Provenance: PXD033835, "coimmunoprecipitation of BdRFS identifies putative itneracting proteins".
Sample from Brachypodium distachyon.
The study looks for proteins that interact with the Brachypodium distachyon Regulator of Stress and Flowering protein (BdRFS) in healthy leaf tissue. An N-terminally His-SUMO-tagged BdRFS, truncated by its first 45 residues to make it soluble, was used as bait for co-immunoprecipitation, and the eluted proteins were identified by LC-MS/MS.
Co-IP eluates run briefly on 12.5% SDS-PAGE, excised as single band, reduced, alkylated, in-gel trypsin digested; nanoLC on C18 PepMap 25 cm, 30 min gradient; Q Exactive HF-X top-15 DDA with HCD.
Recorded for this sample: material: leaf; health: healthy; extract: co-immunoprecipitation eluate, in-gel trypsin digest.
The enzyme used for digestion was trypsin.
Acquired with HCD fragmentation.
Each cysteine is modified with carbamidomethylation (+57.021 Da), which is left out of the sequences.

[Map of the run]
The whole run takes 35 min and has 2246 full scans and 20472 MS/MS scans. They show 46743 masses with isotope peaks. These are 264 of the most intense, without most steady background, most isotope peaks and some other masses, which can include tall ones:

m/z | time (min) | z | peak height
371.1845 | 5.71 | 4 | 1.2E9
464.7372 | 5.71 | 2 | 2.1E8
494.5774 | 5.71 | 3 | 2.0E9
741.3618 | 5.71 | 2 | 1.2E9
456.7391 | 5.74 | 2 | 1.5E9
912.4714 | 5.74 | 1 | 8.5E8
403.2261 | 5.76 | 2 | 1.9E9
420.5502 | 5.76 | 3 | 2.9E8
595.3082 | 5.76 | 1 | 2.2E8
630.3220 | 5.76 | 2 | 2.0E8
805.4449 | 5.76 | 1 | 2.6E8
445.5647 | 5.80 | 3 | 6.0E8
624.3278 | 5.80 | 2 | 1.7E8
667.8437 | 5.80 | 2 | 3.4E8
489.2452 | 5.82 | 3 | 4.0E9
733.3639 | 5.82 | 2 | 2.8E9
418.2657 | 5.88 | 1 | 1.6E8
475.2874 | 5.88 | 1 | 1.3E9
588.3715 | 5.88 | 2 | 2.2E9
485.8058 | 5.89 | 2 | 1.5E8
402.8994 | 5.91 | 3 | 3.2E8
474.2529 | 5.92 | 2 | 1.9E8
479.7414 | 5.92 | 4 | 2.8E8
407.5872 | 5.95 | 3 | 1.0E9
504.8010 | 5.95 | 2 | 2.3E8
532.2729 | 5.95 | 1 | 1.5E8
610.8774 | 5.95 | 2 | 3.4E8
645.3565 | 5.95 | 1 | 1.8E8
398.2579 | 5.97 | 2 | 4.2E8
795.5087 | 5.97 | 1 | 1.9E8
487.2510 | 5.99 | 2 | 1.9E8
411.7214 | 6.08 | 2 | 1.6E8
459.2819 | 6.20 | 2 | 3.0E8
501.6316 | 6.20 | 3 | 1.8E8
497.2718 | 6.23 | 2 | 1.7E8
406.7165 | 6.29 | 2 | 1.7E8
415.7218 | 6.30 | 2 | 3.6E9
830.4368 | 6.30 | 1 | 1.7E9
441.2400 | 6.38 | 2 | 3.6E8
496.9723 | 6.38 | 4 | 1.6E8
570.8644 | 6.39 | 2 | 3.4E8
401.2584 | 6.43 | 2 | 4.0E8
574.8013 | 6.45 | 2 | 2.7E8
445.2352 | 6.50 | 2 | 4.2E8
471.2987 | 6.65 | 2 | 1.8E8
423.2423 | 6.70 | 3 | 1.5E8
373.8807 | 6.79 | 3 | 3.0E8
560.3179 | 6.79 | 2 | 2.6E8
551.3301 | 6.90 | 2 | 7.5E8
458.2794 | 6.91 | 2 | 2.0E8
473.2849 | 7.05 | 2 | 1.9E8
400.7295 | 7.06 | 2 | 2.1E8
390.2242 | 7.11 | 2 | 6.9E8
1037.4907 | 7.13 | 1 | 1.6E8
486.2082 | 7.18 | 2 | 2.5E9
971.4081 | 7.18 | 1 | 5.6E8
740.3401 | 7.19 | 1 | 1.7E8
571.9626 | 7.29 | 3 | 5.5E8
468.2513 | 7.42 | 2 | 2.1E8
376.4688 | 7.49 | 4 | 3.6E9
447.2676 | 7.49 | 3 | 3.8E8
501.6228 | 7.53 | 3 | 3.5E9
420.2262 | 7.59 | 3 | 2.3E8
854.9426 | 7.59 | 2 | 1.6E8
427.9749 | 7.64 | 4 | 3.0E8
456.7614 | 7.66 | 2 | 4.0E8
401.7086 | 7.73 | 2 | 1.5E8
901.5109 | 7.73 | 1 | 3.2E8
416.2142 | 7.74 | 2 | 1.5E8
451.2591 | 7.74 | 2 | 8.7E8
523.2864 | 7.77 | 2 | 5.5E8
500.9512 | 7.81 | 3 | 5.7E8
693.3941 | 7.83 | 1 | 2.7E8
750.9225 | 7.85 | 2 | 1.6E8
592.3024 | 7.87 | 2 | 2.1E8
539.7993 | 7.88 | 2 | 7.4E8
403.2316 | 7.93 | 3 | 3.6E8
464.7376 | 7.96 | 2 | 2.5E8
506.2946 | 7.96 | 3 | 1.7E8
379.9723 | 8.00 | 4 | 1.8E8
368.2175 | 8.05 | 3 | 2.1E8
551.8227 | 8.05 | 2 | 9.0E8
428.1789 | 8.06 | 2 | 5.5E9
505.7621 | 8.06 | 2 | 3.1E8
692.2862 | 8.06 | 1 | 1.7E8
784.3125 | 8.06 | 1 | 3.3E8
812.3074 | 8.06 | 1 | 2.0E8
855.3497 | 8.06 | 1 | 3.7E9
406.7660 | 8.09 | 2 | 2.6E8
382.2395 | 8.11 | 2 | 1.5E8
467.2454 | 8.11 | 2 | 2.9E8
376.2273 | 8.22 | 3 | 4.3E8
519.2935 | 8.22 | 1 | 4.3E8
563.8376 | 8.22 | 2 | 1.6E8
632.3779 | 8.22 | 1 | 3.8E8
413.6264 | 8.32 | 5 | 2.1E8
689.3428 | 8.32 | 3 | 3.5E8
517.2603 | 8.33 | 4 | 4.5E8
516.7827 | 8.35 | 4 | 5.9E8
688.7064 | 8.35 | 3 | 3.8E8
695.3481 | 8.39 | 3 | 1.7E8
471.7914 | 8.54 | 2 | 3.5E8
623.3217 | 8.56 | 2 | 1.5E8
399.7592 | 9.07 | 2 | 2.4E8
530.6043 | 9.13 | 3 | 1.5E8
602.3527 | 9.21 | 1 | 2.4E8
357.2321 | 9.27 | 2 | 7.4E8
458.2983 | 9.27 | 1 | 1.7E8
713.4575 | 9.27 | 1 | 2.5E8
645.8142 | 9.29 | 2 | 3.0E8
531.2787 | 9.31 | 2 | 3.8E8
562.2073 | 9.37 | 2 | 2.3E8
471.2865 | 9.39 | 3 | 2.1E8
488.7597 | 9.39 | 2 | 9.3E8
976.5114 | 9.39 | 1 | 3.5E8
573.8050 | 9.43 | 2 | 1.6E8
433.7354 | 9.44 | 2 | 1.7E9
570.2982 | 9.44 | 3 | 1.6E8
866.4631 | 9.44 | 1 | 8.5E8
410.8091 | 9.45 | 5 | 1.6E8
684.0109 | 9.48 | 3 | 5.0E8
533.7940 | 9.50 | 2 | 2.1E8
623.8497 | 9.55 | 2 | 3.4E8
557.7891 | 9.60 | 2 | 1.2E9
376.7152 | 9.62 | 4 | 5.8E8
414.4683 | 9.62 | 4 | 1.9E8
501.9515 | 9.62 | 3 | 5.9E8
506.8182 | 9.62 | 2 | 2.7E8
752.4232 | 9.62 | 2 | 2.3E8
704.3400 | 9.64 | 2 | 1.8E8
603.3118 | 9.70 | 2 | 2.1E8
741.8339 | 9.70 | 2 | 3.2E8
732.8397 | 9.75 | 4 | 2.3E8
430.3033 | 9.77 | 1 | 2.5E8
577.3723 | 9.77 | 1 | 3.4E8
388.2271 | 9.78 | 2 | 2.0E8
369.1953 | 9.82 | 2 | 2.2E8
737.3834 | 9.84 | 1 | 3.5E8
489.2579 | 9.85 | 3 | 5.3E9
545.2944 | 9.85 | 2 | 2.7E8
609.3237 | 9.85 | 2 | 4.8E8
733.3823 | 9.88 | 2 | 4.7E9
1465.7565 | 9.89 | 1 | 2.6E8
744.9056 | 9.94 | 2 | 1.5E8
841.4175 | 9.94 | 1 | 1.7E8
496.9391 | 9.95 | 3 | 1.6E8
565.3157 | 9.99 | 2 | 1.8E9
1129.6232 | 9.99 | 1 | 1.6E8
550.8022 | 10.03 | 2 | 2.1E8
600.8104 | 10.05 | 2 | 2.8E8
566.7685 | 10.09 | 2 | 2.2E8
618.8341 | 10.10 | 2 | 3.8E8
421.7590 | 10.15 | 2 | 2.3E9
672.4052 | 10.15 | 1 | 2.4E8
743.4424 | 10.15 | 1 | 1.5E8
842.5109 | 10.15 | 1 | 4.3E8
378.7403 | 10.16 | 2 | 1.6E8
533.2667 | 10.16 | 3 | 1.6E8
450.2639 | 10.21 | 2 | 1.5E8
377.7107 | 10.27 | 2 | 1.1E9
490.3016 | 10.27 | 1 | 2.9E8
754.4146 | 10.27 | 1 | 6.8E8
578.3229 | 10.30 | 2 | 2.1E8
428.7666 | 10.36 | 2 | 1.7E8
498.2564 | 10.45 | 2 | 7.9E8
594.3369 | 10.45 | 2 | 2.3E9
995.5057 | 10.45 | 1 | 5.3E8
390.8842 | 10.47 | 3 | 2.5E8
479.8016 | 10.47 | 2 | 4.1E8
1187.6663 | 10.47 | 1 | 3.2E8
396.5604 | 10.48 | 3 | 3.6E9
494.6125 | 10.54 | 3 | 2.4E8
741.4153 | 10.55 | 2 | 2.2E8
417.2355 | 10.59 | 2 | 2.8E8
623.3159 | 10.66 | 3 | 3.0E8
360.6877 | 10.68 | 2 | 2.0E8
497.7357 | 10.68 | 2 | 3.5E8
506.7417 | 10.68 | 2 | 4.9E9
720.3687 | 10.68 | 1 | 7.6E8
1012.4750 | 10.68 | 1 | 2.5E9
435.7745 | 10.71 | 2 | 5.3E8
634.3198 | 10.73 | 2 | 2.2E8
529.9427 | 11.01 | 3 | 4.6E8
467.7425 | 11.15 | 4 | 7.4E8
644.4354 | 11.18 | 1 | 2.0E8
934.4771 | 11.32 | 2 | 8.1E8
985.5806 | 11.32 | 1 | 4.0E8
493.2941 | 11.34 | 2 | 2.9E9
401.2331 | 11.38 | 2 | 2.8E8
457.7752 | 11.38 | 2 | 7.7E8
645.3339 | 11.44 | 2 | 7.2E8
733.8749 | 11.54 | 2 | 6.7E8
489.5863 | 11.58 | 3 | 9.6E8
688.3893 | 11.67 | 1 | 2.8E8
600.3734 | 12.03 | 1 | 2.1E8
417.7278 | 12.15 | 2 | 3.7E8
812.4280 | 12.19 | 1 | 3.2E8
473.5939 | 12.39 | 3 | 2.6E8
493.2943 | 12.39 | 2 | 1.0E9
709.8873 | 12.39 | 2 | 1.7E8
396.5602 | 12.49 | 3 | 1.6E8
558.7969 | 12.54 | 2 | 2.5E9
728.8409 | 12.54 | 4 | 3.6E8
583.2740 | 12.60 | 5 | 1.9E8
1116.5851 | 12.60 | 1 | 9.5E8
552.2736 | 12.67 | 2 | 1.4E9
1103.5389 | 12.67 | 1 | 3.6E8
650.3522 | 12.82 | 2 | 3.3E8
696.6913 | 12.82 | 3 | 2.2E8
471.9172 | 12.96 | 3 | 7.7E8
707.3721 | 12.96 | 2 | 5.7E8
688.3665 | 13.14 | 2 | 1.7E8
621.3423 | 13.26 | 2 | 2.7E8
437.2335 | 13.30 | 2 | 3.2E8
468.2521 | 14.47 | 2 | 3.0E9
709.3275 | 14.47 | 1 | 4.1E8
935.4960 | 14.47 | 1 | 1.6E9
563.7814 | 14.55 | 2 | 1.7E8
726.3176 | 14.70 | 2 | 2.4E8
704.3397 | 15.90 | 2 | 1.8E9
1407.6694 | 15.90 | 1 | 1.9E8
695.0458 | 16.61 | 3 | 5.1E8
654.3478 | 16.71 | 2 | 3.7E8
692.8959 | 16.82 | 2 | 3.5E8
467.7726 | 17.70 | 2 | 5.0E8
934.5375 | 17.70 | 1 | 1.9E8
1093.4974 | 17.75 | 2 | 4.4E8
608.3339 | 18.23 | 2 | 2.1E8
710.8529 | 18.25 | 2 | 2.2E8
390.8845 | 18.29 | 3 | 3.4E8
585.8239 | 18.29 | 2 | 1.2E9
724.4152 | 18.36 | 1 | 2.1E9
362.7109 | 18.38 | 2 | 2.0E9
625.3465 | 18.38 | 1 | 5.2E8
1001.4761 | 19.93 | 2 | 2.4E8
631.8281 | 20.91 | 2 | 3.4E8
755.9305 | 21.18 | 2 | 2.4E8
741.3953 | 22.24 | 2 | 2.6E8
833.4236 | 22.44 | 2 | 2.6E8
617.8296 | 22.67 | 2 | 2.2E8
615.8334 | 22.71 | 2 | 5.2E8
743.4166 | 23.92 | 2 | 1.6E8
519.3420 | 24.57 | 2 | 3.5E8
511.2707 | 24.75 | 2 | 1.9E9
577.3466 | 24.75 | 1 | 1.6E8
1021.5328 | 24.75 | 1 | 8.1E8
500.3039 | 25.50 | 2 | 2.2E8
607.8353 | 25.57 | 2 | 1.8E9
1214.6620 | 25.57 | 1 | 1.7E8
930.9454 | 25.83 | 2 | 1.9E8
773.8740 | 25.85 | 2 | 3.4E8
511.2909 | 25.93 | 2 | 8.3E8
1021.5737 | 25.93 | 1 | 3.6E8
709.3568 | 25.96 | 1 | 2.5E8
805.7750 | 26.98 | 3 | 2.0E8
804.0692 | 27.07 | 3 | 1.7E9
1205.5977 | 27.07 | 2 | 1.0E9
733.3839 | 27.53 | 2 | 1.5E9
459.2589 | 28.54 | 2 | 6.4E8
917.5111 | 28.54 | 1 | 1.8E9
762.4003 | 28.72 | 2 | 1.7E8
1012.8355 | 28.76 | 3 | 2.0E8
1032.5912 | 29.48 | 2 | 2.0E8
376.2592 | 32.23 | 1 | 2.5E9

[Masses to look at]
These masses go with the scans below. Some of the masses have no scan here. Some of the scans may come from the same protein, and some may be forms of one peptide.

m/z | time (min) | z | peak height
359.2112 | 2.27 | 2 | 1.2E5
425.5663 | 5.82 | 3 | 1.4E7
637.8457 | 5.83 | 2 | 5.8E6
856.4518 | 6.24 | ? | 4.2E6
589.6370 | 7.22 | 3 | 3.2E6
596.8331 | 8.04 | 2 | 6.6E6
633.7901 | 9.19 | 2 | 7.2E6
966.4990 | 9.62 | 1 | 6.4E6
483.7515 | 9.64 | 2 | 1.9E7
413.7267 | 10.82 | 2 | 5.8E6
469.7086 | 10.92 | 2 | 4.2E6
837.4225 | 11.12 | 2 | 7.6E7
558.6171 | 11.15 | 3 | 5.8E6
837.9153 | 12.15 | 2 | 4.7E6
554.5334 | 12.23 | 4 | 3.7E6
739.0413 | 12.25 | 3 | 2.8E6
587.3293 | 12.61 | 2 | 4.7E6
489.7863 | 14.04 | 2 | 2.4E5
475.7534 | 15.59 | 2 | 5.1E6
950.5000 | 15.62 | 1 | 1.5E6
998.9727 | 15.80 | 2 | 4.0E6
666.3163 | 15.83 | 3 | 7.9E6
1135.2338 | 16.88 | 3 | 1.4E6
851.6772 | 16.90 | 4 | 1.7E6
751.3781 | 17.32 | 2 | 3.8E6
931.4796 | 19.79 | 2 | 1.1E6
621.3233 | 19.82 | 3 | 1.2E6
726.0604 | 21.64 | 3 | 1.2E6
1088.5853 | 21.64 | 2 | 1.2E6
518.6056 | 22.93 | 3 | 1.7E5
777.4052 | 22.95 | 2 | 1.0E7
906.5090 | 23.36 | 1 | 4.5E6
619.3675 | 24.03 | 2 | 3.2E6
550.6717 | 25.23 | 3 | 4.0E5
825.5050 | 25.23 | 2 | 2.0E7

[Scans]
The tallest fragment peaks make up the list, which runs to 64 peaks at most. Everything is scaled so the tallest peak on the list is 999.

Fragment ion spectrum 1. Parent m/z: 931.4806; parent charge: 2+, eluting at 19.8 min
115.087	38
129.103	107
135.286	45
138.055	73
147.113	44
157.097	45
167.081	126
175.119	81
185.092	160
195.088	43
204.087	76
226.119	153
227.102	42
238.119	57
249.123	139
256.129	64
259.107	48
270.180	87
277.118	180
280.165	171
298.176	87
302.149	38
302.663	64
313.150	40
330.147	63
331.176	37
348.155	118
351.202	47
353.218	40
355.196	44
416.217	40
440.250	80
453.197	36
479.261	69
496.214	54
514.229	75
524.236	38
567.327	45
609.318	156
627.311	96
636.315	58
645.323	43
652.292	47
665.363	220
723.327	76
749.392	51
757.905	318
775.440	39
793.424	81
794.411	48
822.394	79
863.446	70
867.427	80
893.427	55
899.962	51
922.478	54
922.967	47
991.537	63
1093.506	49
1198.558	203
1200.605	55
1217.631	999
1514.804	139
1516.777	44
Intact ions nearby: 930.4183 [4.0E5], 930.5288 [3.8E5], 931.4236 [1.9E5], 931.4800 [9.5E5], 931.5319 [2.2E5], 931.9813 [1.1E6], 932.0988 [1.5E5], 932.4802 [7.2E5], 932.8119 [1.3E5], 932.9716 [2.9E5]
Fragment ions: y1 +R = 175.119, y5 = 636.315, y6 +I = 749.392, y7 +N = 863.446, y8 +K = 991.537, y10 +PE = 1217.631, y10²⁺ = 609.318, y13 +PSI = 1514.804, y13²⁺ = 757.905, y14²⁺ +A = 793.424, b2 +EF = 277.118, b3 +A = 348.155, b6 +PSI = 645.323, y10-NH3 = 1200.605, b2-H2O = 259.107, b3-H2O = 330.147, b5-H2O = 514.229, b6-H2O = 627.311, a2 = 249.123, prec-H2O²⁺ = 922.478, prec-NH3²⁺ = 922.967, int. PS-CO = 157.097, int. PS-H2O = 167.081, int. PS = 185.092, int. PE = 227.102, int. APS-H2O = 238.119, int. APS = 256.129, int. PSI-H2O = 280.165, int. PSI = 298.176, int. PEK = 355.196
Possible sequences:
- EFAPSIPEKNISCLTR 99%

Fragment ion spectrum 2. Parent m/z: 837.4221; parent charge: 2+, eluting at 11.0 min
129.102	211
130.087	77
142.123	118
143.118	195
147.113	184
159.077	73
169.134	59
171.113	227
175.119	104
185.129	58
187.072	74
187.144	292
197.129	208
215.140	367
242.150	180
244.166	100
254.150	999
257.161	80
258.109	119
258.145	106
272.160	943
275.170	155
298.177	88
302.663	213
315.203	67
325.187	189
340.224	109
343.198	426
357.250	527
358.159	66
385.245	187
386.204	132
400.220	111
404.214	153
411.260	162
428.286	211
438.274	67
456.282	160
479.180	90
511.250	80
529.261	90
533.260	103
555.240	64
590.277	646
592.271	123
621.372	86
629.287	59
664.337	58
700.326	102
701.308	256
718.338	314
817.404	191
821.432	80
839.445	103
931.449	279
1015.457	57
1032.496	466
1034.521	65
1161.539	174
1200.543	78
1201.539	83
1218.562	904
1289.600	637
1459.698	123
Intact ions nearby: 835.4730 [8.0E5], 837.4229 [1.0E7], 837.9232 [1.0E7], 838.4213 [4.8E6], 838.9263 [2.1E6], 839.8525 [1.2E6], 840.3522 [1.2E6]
Fragment ions: y1 +K = 147.113, y2 +Q = 275.170, y3 +E = 404.214, y4 +E = 533.260, y5 +G = 590.277, y6 +Q = 718.338, y7 +V = 817.404, y8 +N = 931.449, y9 +T = 1032.496, y10 +E = 1161.539, y11 +G = 1218.562, y12 +A = 1289.600, y14 +GL = 1459.698, b2 +LT = 215.140, b3 +G = 272.160, b4 +L = 385.245, b5 +A = 456.282, y1-H2O = 129.102, y1-NH3 = 130.087, y2-H2O = 257.161, y2-NH3 = 258.145, y3-H2O = 386.204, y6-H2O = 700.326, y6-NH3 = 701.308, y11-H2O = 1200.543, y11-NH3 = 1201.539, b2-H2O = 197.129, b3-H2O = 254.150, b5-H2O = 438.274, a2 = 187.144, a3 = 244.166, a4 = 357.250, a5 = 428.286, int. GL-CO = 143.118, int. TG = 159.077, int. GL = 171.113, int. LA = 185.129, int. GE = 187.072, int. GLA = 242.150, int. EQ = 258.109, int. TGLA = 343.198
Possible sequences:
- LTGLAGETNVQGEEQK 99%

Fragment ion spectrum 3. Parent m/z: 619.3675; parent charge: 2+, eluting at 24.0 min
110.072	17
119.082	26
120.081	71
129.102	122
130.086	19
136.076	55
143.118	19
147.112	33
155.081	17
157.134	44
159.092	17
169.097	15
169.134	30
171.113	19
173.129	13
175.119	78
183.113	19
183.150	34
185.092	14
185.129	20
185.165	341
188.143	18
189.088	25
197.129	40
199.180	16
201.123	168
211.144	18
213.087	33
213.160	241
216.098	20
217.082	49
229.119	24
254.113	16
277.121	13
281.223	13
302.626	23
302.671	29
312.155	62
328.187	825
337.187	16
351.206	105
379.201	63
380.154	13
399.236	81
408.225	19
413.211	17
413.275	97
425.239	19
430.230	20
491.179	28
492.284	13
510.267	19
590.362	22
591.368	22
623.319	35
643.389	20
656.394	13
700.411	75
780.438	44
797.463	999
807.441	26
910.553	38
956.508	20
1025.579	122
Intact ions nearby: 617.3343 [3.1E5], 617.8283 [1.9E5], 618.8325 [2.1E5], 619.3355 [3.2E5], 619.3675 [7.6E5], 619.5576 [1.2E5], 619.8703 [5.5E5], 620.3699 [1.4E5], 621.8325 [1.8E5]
Fragment ions: y1 +R = 175.119, y6 = 643.389, y7 +G = 700.411, y8 +P = 797.463, y8²⁺ = 399.236, y9 +I = 910.553, y10 +D = 1025.579, b2 +LV = 213.160, b3 +D = 328.187, y8-NH3 = 780.438, a2 = 185.165, int. PG = 155.081, int. IP-CO = 183.150, int. DI-CO = 201.123, int. IP = 211.144, int. DI = 229.119, int. VDIP = 425.239, int. PGGANL = 510.267
Possible sequences:
- LVDIPGGANLLR 99%

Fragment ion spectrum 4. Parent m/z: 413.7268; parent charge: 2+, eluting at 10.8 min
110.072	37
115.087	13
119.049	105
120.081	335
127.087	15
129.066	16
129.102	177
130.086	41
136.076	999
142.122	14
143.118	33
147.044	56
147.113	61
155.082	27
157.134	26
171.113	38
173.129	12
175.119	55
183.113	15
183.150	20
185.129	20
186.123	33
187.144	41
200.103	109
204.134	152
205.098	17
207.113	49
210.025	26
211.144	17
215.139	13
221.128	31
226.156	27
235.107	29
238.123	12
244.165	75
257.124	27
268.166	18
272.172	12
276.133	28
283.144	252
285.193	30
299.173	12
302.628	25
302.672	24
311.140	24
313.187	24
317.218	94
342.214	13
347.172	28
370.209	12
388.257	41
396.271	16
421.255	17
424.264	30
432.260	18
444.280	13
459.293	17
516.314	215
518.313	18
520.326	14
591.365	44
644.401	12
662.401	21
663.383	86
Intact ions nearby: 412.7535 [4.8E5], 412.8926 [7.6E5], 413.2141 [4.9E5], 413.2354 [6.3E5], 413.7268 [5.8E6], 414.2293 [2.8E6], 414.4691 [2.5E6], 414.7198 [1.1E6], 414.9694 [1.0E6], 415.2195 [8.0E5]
Fragment ions: y1 +K = 147.113, y2 +G = 204.134, y3 +L = 317.218, y4 +A = 388.257, y5 +A = 459.293, y6 +G = 516.314, y7 +F = 663.383, b2 +YF = 311.140, y1-H2O = 129.102, y1-NH3 = 130.086, y2-H2O = 186.123, a2 = 283.144, int. GA = 129.066, int. LG-CO = 143.118, int. AL-CO = 157.134, int. LG = 171.113, int. AL = 185.129, int. GAA = 200.103, int. FG = 205.098, int. FGA = 276.133, int. GAAL = 313.187, int. FGAA = 347.172, immonium F = 120.081, immonium Y = 136.076
Possible sequences:
- YFGAALGK 99%

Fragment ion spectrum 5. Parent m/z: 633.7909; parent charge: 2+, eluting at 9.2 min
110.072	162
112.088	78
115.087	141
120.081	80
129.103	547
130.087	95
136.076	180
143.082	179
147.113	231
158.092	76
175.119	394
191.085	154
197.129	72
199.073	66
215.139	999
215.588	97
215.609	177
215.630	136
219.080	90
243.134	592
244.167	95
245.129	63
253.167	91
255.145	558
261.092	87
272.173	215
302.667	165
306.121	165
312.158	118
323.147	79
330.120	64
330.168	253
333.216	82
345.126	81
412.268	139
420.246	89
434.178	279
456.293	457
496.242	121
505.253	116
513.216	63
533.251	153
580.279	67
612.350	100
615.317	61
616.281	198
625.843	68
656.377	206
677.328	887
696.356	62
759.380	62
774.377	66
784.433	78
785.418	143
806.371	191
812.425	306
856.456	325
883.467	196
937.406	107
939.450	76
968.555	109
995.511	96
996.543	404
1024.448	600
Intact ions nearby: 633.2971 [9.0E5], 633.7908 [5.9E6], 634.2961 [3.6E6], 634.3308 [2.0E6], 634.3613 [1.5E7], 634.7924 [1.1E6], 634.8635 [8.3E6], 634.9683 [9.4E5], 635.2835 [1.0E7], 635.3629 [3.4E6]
Fragment ions: y1 +K = 147.113, y3 +SV = 333.216, y4 +S = 420.246, y5 +C = 580.279, y6 +P = 677.328, y7 +E = 806.371, y8 +M = 937.406, y9 +S = 1024.448, b2 +LE = 243.134, b3 +S = 330.168, y1-H2O = 129.103, y1-NH3 = 130.087, b3-H2O = 312.158, a2 = 215.139, int. PCS = 345.126
Possible sequences:
- LESMEPCSSVK 99%

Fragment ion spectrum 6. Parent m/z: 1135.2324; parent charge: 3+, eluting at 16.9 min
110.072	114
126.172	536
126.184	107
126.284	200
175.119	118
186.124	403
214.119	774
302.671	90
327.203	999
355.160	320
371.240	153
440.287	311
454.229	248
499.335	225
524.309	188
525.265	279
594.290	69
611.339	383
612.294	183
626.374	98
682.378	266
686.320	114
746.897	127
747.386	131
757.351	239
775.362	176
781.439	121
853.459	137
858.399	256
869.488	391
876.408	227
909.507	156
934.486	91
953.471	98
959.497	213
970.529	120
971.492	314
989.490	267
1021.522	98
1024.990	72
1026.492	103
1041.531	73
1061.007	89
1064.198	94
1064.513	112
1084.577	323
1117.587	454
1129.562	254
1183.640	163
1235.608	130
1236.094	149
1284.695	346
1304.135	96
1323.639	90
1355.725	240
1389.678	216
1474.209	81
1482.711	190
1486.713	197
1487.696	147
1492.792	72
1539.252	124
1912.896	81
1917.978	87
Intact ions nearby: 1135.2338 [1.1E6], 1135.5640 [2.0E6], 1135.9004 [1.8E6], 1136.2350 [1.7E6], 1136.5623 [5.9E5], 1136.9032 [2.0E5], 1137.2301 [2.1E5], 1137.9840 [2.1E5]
Fragment ions: y1 +R = 175.119, y3 +PV = 371.240, y3²⁺ = 186.124, y4 +K = 499.335, y8 = 869.488, y9 +T = 970.529, y10 +N = 1084.577, y11 +V = 1183.640, y12 +T = 1284.695, y13 +A = 1355.725, y14 +H = 1492.792, y14²⁺ = 746.897, y16²⁺ +VN = 853.459, y18 +PD = 1917.978, y18²⁺ = 959.497, y23²⁺ = 1235.608, y24²⁺ +H = 1304.135, y26²⁺ +GN = 1389.678, y27²⁺ +W = 1482.711, y28²⁺ +I = 1539.252, y29³⁺ +I = 1064.198, b2 +NV = 214.119, b3 +I = 327.203, b4 +I = 440.287, b5 +W = 626.374, b8 +GNH = 934.486, b9 +S = 1021.522, b12 +SSQ = 1323.639, b13 +Y = 1486.713, b18²⁺ = 1024.990, y27-NH3²⁺ = 1474.209, prec-NH3³⁺ = 1129.562, immonium H = 110.072
Possible sequences:
- NVIIWGNHSSSQYPDVNHATVNTPSGEKPVR 99%

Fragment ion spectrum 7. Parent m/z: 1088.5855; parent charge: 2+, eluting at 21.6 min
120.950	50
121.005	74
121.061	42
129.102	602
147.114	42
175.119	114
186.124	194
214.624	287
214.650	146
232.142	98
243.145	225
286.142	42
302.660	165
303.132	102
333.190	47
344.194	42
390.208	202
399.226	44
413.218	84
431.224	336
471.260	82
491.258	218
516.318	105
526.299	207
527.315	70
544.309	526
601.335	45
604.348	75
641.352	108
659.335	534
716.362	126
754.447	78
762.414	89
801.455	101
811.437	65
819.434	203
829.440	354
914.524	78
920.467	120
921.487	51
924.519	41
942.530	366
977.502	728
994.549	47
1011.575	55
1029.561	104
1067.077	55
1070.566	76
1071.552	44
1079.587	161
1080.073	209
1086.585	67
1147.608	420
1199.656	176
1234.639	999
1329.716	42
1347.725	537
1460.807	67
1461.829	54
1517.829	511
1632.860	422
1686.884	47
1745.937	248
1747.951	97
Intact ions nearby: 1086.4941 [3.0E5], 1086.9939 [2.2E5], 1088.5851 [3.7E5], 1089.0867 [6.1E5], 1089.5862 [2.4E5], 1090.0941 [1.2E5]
Fragment ions: y1 +R = 175.119, y2 +G = 232.142, y3 +T = 333.190, y4 +G = 390.208, y5 +T = 491.258, y6 +I = 604.348, y8 +GT = 762.414, y9 +G = 819.434, y10 +T = 920.467, y11 +G = 977.502, y13 +GI = 1147.608, y14 +S = 1234.639, y15 +I = 1347.725, y16 +L = 1460.807, y17 +G = 1517.829, y18 +D = 1632.860, y19 +I = 1745.937, y22²⁺ +GGK = 994.549, b4 = 303.132, b5 +K = 431.224, b6 +I = 544.309, b7 +D = 659.335, b8 +G = 716.362, b9 +L = 829.440, b10 +I = 942.530, b11 +S = 1029.561, b12 +G = 1086.585, b13 +I = 1199.656, y15-H2O = 1329.716, b5-H2O = 413.218, b6-H2O = 526.299, b9-H2O = 811.437, b10-H2O = 924.519, a6 = 516.318, prec-H2O²⁺ = 1079.587, prec-NH3²⁺ = 1080.073, int. GK = 186.124, int. GGK = 243.145, int. IDG = 286.142, int. TGGK = 344.194, int. IDGL = 399.226
Possible sequences:
- STGGKIDGLISGIGTGGTITGTGR 99%

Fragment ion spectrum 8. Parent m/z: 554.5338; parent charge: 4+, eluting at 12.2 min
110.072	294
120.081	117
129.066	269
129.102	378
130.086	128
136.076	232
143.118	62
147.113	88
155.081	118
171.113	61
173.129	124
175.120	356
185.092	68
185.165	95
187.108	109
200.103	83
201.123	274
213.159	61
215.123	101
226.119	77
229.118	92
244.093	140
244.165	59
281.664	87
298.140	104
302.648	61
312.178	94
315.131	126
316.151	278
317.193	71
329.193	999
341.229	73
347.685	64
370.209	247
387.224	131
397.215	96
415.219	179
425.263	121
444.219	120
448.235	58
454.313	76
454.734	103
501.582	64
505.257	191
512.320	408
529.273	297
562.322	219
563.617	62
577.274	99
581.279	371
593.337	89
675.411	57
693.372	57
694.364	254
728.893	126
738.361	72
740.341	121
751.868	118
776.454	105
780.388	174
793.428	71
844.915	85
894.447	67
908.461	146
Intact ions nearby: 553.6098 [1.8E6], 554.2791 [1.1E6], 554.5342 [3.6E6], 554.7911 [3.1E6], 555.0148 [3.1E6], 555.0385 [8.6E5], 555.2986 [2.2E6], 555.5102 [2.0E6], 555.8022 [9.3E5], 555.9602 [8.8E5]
Fragment ions: y1 +R = 175.120, y2 +H = 312.178, y3 +L = 425.263, y4 +H = 562.322, y4²⁺ = 281.664, y5 +I = 675.411, y6 +T = 776.454, y12²⁺ = 751.868, y12³⁺ = 501.582, y14²⁺ +SV = 844.915, y14³⁺ = 563.617, y15²⁺ +V = 894.447, b2 +AG = 129.066, b3 +A = 200.103, b4 +D = 315.131, int. GAD = 244.093, int. TATI = 387.224, int. DIVS = 415.219, immonium H = 110.072
Possible sequences:
- AGADIVSVHCEQTATIHLHR 99%

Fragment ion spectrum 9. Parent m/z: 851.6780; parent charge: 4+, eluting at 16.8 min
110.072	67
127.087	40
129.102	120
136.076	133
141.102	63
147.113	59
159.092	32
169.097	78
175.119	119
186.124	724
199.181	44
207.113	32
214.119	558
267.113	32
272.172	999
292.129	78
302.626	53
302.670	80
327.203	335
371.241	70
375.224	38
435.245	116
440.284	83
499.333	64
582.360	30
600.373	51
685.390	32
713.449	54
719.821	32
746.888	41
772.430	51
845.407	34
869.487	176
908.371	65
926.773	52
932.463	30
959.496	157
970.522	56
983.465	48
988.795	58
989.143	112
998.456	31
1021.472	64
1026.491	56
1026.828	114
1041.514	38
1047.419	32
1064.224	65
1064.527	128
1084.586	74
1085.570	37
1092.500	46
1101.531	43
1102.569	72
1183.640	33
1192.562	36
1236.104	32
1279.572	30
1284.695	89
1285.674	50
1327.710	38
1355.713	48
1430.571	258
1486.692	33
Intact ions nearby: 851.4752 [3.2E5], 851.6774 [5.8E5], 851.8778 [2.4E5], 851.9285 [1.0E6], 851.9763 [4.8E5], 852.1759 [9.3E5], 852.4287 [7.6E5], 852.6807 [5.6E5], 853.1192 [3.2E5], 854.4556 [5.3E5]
Same neutral mass as scan 6, in a different charge state and at about the same time. Shared peaks include scan 6's y8, y9, y10, y11, y12, y13, y14²⁺ and y18²⁺.
Fragment ions: y1 +R = 175.119, y3 +PV = 371.241, y3²⁺ = 186.124, y4 +K = 499.333, y6 +GE = 685.390, y7 +S = 772.430, y8 +P = 869.487, y8²⁺ = 435.245, y9 +T = 970.522, y10 +N = 1084.586, y11 +V = 1183.640, y12 +T = 1284.695, y13 +A = 1355.713, y14²⁺ +H = 746.888, y18²⁺ = 959.496, y26³⁺ = 926.773, y27³⁺ +W = 988.795, y28³⁺ +I = 1026.491, b2 +NV = 214.119, b3 +I = 327.203, b4 +I = 440.284, b13 = 1486.692, int. QY = 292.129, immonium H = 110.072, immonium Y = 136.076, immonium W = 159.092, y28³⁺ iso1 = 1026.828
Possible sequences:
- NVIIWGNHSSSQYPDVNHATVNTPSGEKPVR 99%

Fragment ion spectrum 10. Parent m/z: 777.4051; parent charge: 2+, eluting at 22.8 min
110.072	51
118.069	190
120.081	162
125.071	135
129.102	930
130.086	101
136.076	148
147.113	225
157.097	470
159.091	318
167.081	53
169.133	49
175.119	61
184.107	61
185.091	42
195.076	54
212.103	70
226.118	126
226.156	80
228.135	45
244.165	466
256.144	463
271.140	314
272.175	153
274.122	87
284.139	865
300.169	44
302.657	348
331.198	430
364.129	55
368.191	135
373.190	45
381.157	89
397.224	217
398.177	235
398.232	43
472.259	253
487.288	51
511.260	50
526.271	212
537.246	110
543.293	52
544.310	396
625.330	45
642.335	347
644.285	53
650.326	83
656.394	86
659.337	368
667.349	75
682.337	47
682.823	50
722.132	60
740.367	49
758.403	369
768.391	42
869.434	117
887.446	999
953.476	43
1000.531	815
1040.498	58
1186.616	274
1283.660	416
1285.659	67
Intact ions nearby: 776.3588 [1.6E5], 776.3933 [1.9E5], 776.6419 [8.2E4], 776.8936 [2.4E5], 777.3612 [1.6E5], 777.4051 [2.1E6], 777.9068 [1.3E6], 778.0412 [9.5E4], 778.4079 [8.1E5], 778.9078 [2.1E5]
Fragment ions: y1 +K = 147.113, y2 +P = 244.165, y3 +S = 331.198, y5 +GV = 487.288, y6 +G = 544.310, y7 +D = 659.337, y8 +V = 758.403, y9 +E = 887.446, y10 +I = 1000.531, y11 +W = 1186.616, y12 +P = 1283.660, y12²⁺ = 642.335, b2 +GV = 157.097, b3 +N = 271.140, b4 +P = 368.191, b6 +WI = 667.349, y1-NH3 = 130.086, y2-H2O = 226.156, y9-H2O = 869.434, b5-NH3 = 537.246, b6-NH3 = 650.326, a2 = 129.102, prec-H2O²⁺ = 768.391, int. SP-H2O = 167.081, int. NP-CO = 184.107, int. SP = 185.091, int. NP = 212.103, int. PW-CO = 256.144, int. WI-CO = 272.175, int. PW = 284.139, int. WI = 300.169, int. PWI = 397.224, int. PWIEV = 625.330, immonium W = 159.091
Possible sequences:
- GVNPWIEVDGGVSPK 99%

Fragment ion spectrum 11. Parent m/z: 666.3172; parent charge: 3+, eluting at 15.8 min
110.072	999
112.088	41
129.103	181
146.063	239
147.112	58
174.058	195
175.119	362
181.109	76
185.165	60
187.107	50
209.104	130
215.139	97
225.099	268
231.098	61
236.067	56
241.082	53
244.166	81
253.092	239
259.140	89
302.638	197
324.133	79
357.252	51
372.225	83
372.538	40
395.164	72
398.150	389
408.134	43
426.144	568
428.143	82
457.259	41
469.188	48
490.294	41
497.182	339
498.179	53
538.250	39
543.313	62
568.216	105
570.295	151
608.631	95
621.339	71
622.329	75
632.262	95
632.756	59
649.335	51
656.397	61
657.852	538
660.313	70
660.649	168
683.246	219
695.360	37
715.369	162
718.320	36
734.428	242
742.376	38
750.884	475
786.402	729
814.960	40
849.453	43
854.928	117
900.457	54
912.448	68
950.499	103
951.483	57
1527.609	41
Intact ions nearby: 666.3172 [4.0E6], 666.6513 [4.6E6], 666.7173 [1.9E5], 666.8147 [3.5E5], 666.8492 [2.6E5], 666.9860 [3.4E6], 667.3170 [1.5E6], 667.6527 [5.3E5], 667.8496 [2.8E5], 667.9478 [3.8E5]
Fragment ions: y1 +R = 175.119, y4 +TIT = 490.294, y5 +M = 621.339, y6 +L = 734.428, y7 +D = 849.453, y8 +T = 950.499, y10²⁺ +HR = 622.329, y11²⁺ +A = 657.852, y12²⁺ +D = 715.369, y13²⁺ +A = 750.884, y14²⁺ +A = 786.402, y15²⁺ +H = 854.928, y16²⁺ +D = 912.448, y16³⁺ = 608.631, b1 +[+42.0106]-M = 174.058, b3 +DH = 426.144, b4 +A = 497.182, b5 +A = 568.216, b6 +D = 683.246, b11²⁺ = 632.262, y2-NH3 = 259.140, y3-NH3 = 372.225, y11-NH3²⁺ = 649.335, y13-NH3²⁺ = 742.376, b3-H2O = 408.134, a1 = 146.063, a3 = 398.150, a4 = 469.188, prec-H2O³⁺ = 660.313, int. HA-CO = 181.109, int. HA = 209.104, int. TI = 215.139, int. DH-CO = 225.099, int. DH = 253.092, int. DHA = 324.133, immonium H = 110.072, immonium R-NH3 = 112.088
Possible sequences:
- [+42.0106]-MDHAADAHRTDLMTITR 99%

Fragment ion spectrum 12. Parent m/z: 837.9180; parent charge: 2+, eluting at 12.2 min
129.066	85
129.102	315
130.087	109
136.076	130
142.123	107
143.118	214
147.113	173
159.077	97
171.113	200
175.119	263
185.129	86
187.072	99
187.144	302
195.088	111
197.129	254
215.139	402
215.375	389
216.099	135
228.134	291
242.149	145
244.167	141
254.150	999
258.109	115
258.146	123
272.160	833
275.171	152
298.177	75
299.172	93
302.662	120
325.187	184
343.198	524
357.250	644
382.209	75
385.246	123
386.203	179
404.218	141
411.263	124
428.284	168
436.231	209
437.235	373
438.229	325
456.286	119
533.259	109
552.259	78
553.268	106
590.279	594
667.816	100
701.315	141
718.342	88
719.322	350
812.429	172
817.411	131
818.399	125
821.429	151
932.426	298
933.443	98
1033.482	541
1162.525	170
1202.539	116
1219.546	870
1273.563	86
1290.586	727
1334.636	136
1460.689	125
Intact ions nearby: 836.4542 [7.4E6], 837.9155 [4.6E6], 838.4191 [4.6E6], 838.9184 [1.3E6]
Compared with scan 2, this peptide measures about 0.99 Da heavier. The peaks in common include that scan's b3, b4, b5, y1, y2, y3, y4 and y5. Moved by the same mass: that scan's y6 to 719.322, y7 to 818.399, y8 to 932.426, y9 to 1033.482, y10 to 1162.525.
Fragment ions: y1 +K = 147.113, y2 +Q = 275.171, y3 +E = 404.218, y4 +E = 533.259, y5 +G = 590.279, y6 +Q[+0.9840] = 719.322, y7 +V = 818.399, y8 +N = 932.426, y9 +T = 1033.482, y10 +E = 1162.525, y11 +G = 1219.546, y12 +A = 1290.586, y14 +GL = 1460.689, b2 +LT = 215.139, b3 +G = 272.160, b4 +L = 385.246, b5 +A = 456.286, y1-H2O = 129.102, y1-NH3 = 130.087, y2-NH3 = 258.146, y3-H2O = 386.203, y6-H2O = 701.315, y12-NH3 = 1273.563, b2-H2O = 197.129, b3-H2O = 254.150, a2 = 187.144, a3 = 244.167, a4 = 357.250, a5 = 428.284, int. AG = 129.066, int. GL-CO = 143.118, int. TG = 159.077, int. GL = 171.113, int. LA = 185.129, int. GE = 187.072, int. TN = 216.099, int. GLA = 242.149, int. EQ = 258.109, int. GLAG = 299.172, int. TGLA = 343.198
Possible sequences:
- LTGLAGETNVQ[+0.9840]GEEQK 65%
- LTGLAGETN[+0.9840]VQGEEQK 35%
Localization is not certain.

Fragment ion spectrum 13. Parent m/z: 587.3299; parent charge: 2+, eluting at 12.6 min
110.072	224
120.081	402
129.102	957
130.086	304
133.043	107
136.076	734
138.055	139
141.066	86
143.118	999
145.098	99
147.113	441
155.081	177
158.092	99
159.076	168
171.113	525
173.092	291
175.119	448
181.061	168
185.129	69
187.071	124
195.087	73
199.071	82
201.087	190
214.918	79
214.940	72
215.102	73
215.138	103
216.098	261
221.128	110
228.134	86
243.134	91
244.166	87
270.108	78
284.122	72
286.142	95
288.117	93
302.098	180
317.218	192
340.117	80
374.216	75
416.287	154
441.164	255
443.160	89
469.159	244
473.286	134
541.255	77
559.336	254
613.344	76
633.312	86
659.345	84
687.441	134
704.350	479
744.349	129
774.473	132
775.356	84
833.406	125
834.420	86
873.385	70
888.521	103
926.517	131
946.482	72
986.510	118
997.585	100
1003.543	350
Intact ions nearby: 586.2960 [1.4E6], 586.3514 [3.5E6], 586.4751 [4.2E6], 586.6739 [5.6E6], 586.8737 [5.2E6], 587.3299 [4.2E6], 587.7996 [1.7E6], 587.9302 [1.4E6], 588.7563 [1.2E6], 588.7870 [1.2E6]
Fragment ions: y1 +K = 147.113, y3 +GI = 317.218, y4 +V = 416.287, y7 +GTI = 687.441, y8 +S = 774.473, y9 +N = 888.521, y10 +D = 1003.543, b2 +AV = 171.113, b3 +D = 286.142, y1-H2O = 129.102, y1-NH3 = 130.086, y10-NH3 = 986.510, a2 = 143.118
Possible sequences:
- AVDNSGTIVGIK 99%

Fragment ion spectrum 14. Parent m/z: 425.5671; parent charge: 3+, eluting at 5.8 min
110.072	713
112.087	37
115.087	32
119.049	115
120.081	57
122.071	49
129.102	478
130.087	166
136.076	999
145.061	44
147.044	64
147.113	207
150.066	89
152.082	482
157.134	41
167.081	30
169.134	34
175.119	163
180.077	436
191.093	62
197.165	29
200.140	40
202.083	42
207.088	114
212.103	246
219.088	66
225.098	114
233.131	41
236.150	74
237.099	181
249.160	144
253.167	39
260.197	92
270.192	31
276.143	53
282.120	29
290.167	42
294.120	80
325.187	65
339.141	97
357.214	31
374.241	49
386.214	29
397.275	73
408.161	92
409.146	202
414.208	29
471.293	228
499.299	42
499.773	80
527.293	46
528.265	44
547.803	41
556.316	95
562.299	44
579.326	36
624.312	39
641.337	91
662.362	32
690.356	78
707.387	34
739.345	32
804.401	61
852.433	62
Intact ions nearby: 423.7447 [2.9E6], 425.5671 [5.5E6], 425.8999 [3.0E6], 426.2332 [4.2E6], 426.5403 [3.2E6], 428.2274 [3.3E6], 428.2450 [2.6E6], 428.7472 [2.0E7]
Fragment ions: y1 +K = 147.113, y2 +I = 260.197, y3 +N = 374.241, y4 +P = 471.293, y4²⁺ = 236.150, y8²⁺ = 499.773, y9²⁺ +L = 556.316, b4 = 562.299, b5 +Q = 690.356, b6 +N = 804.401, y1-H2O = 129.102, y1-NH3 = 130.087, y3-NH3 = 357.214, y9-NH3²⁺ = 547.803, a2 = 249.160, a5 = 662.362, int. PNI = 325.187, int. REQ = 414.208, int. LREQ = 527.293, immonium R-NH3 = 112.087, immonium Y = 136.076
Possible sequences:
- YLREQNPNIK 99%

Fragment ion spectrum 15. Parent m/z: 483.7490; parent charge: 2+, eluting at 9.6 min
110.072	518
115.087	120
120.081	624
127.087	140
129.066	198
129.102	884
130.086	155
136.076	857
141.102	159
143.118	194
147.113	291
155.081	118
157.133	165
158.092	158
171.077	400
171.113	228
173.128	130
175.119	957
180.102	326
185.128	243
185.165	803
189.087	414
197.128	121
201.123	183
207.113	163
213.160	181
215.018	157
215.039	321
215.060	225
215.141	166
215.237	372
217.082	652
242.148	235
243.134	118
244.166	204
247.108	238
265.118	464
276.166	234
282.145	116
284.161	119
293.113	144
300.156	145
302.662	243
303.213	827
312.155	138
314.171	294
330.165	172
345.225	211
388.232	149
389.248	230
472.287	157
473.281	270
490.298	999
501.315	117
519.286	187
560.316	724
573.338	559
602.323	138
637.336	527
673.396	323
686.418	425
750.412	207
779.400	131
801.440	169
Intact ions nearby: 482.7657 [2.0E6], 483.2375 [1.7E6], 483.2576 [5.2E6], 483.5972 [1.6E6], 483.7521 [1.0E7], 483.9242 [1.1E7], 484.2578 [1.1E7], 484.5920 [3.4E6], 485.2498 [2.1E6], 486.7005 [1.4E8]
Fragment ions: y1 +R = 175.119, y2 +T = 276.166, y3 +I = 389.248, y4 +T = 490.298, y5 +M[+15.9949] = 637.336, y6 +L = 750.412, b2 +TD = 217.082, b3 +L = 330.165, y1-NH3 = 158.092, y4-H2O = 472.287, y5-CH4SO = 573.338, y6-CH4SO = 686.418, y7-CH4SO = 801.440, b3-H2O = 312.155, a2 = 189.087
Possible sequences:
- TDLM[+15.9949]TITR 99%

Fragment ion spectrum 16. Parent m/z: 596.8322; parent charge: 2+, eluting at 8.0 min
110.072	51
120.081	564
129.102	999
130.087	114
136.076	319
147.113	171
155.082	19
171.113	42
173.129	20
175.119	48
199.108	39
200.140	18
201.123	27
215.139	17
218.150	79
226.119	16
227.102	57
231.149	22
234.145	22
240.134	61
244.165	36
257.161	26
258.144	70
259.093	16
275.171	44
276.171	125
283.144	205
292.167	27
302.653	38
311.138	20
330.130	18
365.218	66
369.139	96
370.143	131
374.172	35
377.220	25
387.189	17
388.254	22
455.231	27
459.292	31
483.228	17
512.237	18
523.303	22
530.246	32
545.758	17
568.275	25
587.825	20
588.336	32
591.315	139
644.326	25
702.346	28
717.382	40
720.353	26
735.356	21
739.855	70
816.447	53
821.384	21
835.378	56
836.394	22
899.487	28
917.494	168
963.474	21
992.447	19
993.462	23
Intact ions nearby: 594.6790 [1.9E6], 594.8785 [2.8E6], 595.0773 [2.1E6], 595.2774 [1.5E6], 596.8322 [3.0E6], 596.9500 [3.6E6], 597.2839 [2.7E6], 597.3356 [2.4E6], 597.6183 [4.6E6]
Fragment ions: y1 +K = 147.113, y2 +Q = 275.171, y3 +I = 388.254, y4 +A = 459.292, y5 +E = 588.336, y6 +E = 717.382, y7 +V = 816.447, y8 +T = 917.494, y9²⁺ +K = 523.303, b2 +FK = 276.171, b3 +T = 377.220, y1-H2O = 129.102, y1-NH3 = 130.087, y2-H2O = 257.161, y2-NH3 = 258.144, y8-H2O = 899.487, prec-H2O²⁺ = 587.825, int. EEA = 330.130, immonium F = 120.081
Possible sequences:
- FKTVEEAIQK 99%

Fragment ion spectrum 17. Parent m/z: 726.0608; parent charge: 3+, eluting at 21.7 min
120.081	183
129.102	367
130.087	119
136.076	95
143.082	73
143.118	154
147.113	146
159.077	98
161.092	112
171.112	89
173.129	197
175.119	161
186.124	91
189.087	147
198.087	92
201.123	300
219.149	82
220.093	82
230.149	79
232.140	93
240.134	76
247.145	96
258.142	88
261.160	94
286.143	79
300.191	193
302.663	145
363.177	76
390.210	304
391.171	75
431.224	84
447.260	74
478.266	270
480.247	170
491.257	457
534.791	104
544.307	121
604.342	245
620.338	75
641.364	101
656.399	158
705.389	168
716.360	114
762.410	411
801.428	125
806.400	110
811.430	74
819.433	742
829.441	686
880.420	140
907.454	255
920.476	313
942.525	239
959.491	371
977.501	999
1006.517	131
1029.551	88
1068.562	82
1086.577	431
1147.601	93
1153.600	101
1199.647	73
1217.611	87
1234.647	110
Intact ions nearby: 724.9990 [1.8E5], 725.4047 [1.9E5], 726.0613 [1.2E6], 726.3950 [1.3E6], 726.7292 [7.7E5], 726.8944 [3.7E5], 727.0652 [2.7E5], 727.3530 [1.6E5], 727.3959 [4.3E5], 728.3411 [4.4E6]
The same neutral mass as scan 7, at another charge and at about the same time. The peaks in common include that scan's y5, y6, y8, y9, y10, y11, y13 and y14.
Fragment ions: y1 +R = 175.119, y2 +G = 232.140, y4 +GT = 390.210, y5 +T = 491.257, y6 +I = 604.342, y7 +T = 705.389, y8 +G = 762.410, y9 +G = 819.433, y10 +T = 920.476, y11 +G = 977.501, y13 +GI = 1147.601, y14 +S = 1234.647, b2 +ST = 189.087, b5 +GGK = 431.224, b6 +I = 544.307, b8 +DG = 716.360, b9 +L = 829.441, b10 +I = 942.525, b11 +S = 1029.551, b12 +G = 1086.577, y9-H2O = 801.428, y11-H2O = 959.491, y11-H2O²⁺ = 480.247, y14-NH3 = 1217.611, b9-H2O = 811.430, b12-H2O = 1068.562, b12-H2O²⁺ = 534.791, b14-NH3²⁺ = 620.338, a2 = 161.092, int. GL-CO = 143.118, int. TG = 159.077, int. GL = 171.112, int. GK = 186.124
Possible sequences:
- STGGKIDGLISGIGTGGTITGTGR 99%
Probable second peptide in the scan: SIVFVTGEAAPYAK, 2+, precursor 726.89. Ions: y1 = 147.113, b2 = 201.123, b3 = 300.191, b4 = 447.260, y4 = 478.266, y8 = 806.400, y9 = 907.454, y10 = 1006.517

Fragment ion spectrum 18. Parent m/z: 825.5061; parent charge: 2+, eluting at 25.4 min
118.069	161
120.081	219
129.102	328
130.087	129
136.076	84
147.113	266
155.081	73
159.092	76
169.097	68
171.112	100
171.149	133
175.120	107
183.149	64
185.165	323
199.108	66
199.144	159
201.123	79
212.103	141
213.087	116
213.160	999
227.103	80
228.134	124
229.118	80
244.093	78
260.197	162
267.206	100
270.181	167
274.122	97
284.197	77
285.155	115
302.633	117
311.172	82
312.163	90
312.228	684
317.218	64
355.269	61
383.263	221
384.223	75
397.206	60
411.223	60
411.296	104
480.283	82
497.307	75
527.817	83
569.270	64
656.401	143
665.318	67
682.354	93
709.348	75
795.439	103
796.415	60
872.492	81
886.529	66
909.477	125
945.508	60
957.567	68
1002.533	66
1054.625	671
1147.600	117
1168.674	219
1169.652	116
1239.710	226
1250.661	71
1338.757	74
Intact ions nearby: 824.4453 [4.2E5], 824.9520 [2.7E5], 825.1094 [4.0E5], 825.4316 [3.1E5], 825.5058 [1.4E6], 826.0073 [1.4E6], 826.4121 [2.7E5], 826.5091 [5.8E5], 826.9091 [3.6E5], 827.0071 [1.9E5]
Fragment ions: y1 +K = 147.113, y2 +L = 260.197, y8 = 886.529, y9 +A = 957.567, y10 +P = 1054.625, y10²⁺ = 527.817, y11 +N = 1168.674, y12 +A = 1239.710, b2 +VL = 213.160, b3 +V = 312.228, b4 +V = 411.296, y1-H2O = 129.102, y1-NH3 = 130.087, y3-H2O = 355.269, b12-NH3 = 1147.600, a2 = 185.165, int. PA = 169.097, int. VA = 171.112, int. VV-CO = 171.149, int. VV = 199.144, int. NP = 212.103, int. VVA = 270.181, int. VAN = 285.155, int. LVVA = 383.263, int. VVAN = 384.223, int. PANTNA = 569.270
Possible sequences:
- VLVVANPANTNALILK 99%

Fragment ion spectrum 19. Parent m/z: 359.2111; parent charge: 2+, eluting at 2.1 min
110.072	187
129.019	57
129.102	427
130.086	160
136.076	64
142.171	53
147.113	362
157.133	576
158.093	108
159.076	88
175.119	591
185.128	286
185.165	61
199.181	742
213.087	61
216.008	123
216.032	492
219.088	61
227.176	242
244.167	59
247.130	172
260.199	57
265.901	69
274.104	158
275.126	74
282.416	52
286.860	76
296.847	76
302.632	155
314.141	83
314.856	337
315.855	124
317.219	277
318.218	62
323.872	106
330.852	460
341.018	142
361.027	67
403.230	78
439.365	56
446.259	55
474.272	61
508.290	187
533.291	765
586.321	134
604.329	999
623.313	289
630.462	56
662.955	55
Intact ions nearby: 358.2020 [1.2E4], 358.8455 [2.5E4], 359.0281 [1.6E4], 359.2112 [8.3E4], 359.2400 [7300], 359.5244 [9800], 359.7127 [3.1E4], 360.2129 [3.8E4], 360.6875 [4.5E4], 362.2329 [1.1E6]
Fragment ions: y1 +K = 147.113, y2 +L = 260.199, y3 +G = 317.219, y4 +E = 446.259, y5 +S = 533.291, y6 +A = 604.329, b2 +IA = 185.128, y1-H2O = 129.102, y1-NH3 = 130.086, y6-H2O = 586.321, a2 = 157.133, a3 = 244.167, int. SEG = 274.104
Possible sequences:
- IASEGLK 90%

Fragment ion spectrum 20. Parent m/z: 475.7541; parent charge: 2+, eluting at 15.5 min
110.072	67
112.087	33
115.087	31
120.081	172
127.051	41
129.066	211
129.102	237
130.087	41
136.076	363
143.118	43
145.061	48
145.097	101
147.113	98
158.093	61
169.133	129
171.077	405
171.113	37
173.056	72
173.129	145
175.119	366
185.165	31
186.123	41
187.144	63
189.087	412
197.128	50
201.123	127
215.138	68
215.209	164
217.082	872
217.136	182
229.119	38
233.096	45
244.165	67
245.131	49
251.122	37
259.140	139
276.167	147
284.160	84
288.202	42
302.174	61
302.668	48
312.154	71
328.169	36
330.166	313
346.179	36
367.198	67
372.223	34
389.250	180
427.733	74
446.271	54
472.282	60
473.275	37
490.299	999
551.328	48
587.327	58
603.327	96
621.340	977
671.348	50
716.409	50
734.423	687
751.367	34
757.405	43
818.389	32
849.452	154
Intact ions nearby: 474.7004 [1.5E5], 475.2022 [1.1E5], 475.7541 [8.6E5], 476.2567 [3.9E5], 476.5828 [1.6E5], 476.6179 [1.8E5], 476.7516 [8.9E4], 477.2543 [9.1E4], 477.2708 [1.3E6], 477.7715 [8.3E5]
Relative to scan 15, this peptide measures about 15.99 Da lighter. The peaks in common include that scan's b2, b3, y1, y2, y3 and y4. Moved by the same mass: scan 15's y5 to 621.340, y6 to 734.423.
Fragment ions: y1 +R = 175.119, y2 +T = 276.167, y3 +I = 389.250, y4 +T = 490.299, y5 +M = 621.340, y6 +L = 734.423, y7 +D = 849.452, b2 +TD = 217.082, b3 +L = 330.166, y1-NH3 = 158.093, y2-NH3 = 259.140, y3-NH3 = 372.223, y4-NH3 = 473.275, y5-H2O = 603.327, y6-H2O = 716.409, b3-H2O = 312.154, a2 = 189.087, a3 = 302.174, int. TI-CO = 187.144, int. TI-H2O = 197.128, int. DL-CO = 201.123, int. TI = 215.138, int. LM-CO = 217.136, int. DL = 229.119, int. MT = 233.096, int. LM = 245.131, int. LMT-H2O = 328.169, int. LMT = 346.179, immonium R-NH3 = 112.087
Possible sequences:
- TDLMTITR 99%

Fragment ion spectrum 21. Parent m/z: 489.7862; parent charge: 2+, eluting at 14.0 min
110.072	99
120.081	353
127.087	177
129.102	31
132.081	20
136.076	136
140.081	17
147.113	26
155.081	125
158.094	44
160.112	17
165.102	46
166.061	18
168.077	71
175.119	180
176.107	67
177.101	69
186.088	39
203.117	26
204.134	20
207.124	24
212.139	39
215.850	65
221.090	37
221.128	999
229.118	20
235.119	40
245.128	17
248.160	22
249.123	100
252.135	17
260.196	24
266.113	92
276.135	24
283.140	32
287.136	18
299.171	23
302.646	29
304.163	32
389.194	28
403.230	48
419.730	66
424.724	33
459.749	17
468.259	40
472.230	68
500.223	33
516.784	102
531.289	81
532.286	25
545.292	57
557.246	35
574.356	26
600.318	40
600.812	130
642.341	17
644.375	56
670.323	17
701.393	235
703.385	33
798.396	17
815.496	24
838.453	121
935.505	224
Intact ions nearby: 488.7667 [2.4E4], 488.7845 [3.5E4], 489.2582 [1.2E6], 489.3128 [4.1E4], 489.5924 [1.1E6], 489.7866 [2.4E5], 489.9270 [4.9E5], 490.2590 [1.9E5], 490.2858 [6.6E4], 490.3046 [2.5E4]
Fragment ions: y1 +K = 147.113, y2 +T = 248.160, y6 = 574.356, y9 +GLA = 815.496, b2 +YG = 221.090, y1-H2O = 129.102, immonium Y = 136.076
Possible sequences:
- YGLAAGVVTK 90%
Probable second peptide in the scan: TFQGPPHGIQVER, 3+, precursor 489.26. Ions: y1 = 175.119, b2 = 249.123, y2 = 304.163, y3 = 403.230, y4 = 531.289, y5 = 644.375, y6 = 701.393, y7 = 838.453, y8 = 935.505

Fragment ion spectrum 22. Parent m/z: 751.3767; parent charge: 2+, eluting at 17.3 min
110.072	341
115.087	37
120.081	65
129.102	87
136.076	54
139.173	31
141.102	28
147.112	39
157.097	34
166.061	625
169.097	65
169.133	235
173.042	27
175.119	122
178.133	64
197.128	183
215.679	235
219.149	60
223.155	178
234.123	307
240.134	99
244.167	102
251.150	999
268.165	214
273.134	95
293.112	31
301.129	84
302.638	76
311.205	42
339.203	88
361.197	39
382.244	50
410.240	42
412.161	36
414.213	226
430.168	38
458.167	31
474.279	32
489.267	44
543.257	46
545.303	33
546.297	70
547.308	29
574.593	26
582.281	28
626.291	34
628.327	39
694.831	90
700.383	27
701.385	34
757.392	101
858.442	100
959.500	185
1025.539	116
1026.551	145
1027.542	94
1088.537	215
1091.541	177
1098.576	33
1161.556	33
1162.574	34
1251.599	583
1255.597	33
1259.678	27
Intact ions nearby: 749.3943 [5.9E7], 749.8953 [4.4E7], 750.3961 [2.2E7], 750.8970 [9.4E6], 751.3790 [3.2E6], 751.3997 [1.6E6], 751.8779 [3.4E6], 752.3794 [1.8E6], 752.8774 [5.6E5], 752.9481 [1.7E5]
Fragment ions: y1 +R = 175.119, y2 +W = 361.197, y3 +I = 474.279, y5 +PE = 700.383, y6 +G = 757.392, y7 +T = 858.442, y8 +T = 959.500, y9 +E = 1088.537, y10 +Y = 1251.599, y11²⁺ +H = 694.831, b2 +IH = 251.150, b3 +Y = 414.213, b4 +E = 543.257, b5-H2O = 626.291, a2 = 223.155, int. HY-CO = 273.134, int. YE = 293.112, int. HY = 301.129, immonium H = 110.072, immonium Y = 136.076
Possible sequences:
- IHYETTGPEIWR 99%

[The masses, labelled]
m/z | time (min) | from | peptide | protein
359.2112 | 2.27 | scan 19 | IASEGLK | -
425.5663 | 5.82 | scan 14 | YLREQNPNIK | Cysteine synthase (A0A0Q3HC79)
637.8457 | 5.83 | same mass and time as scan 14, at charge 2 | YLREQNPNIK | Cysteine synthase (A0A0Q3HC79)
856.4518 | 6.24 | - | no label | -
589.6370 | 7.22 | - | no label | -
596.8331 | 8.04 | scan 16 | FKTVEEAIQK | Aldehyde dehydrogenase 1 (I1HP11)
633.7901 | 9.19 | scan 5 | LESMEPCSSVK | Cysteine synthase (A0A0Q3HC79)
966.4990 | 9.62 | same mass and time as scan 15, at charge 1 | TDLM[+15.9949]TITR | Fructose-1,6-bisphosphatase, cytosolic (I1HTQ8)
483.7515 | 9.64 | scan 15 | TDLM[+15.9949]TITR | Fructose-1,6-bisphosphatase, cytosolic (I1HTQ8)
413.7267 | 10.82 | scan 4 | YFGAALGK | Proteasome subunit alpha type (I1HI75)
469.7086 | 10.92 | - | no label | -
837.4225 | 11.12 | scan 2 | LTGLAGETNVQGEEQK | Fructose-1,6-bisphosphatase, cytosolic (I1HTQ8)
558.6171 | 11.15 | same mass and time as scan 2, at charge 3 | LTGLAGETNVQGEEQK | Fructose-1,6-bisphosphatase, cytosolic (I1HTQ8)
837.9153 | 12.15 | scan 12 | LTGLAGETNVQ[+0.9840]GEEQK (site uncertain) | Fructose-1,6-bisphosphatase, cytosolic (I1HTQ8)
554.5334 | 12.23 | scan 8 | AGADIVSVHCEQTATIHLHR | ribulose-phosphate 3-epimerase (I1H9A1)
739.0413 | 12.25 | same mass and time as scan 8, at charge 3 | AGADIVSVHCEQTATIHLHR | ribulose-phosphate 3-epimerase (I1H9A1)
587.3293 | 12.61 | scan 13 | AVDNSGTIVGIK | Proteasome subunit alpha type (I1HI75)
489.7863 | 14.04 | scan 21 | YGLAAGVVTK | Aldehyde dehydrogenase 1 (I1HP11)
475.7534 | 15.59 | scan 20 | TDLMTITR | Fructose-1,6-bisphosphatase, cytosolic (I1HTQ8)
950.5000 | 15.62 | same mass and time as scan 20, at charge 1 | TDLMTITR | Fructose-1,6-bisphosphatase, cytosolic (I1HTQ8)
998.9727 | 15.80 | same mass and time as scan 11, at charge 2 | [+42.0106]-MDHAADAHRTDLMTITR | Fructose-1,6-bisphosphatase, cytosolic (I1HTQ8)
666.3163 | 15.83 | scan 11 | [+42.0106]-MDHAADAHRTDLMTITR | Fructose-1,6-bisphosphatase, cytosolic (I1HTQ8)
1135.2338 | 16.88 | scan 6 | NVIIWGNHSSSQYPDVNHATVNTPSGEKPVR | Malate dehydrogenase (I1I4Q0)
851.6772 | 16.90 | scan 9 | NVIIWGNHSSSQYPDVNHATVNTPSGEKPVR | Malate dehydrogenase (I1I4Q0)
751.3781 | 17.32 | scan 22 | IHYETTGPEIWR | Cysteine synthase (A0A0Q3HC79)
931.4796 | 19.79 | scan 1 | EFAPSIPEKNISCLTR | Malate dehydrogenase (I1I4Q0)
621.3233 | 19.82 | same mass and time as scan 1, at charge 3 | EFAPSIPEKNISCLTR | Malate dehydrogenase (I1I4Q0)
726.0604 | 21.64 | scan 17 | STGGKIDGLISGIGTGGTITGTGR | Cysteine synthase (A0A0Q3HC79)
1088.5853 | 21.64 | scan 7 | STGGKIDGLISGIGTGGTITGTGR | Cysteine synthase (A0A0Q3HC79)
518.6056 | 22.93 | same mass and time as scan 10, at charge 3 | GVNPWIEVDGGVSPK | ribulose-phosphate 3-epimerase (I1H9A1)
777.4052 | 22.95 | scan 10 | GVNPWIEVDGGVSPK | ribulose-phosphate 3-epimerase (I1H9A1)
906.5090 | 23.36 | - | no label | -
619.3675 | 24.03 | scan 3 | LVDIPGGANLLR | Aldehyde dehydrogenase 1 (I1HP11)
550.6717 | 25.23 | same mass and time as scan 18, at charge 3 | VLVVANPANTNALILK | Malate dehydrogenase (I1I4Q0)
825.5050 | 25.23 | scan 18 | VLVVANPANTNALILK | Malate dehydrogenase (I1I4Q0)

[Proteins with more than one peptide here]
- Scans 1, 6, 9 and 18: 3 peptides of Malate dehydrogenase (LOC100841049, I1I4Q0). These scans cover residues 127-158 and 181-211 of its 332 residues.
- Scans 2, 11, 12, 15 and 20: 3 peptides of Fructose-1,6-bisphosphatase, cytosolic (LOC100821589, I1HTQ8). These scans cover residues 1-17 and 59-74 of its 343 residues.
- Scans 3, 16 and 21: 3 peptides of Aldehyde dehydrogenase 1 (LOC100832146, I1HP11). These scans cover residues 118-129, 409-418 and 424-433 of its 500 residues.
- Scans 4 and 13: 2 peptides of Proteasome subunit alpha type (LOC100838471, I1HI75). These scans cover residues 30-41 and 160-167 of its 249 residues.
- Scans 5, 7, 14, 17 and 22: 4 peptides of Cysteine synthase (LOC100834135, A0A0Q3HC79). These scans cover residues 158-168 and 278-323 of its 443 residues.
- Scans 8 and 10: 2 peptides of ribulose-phosphate 3-epimerase (LOC100826802, I1H9A1). These scans cover residues 130-149 and 217-231 of its 274 residues.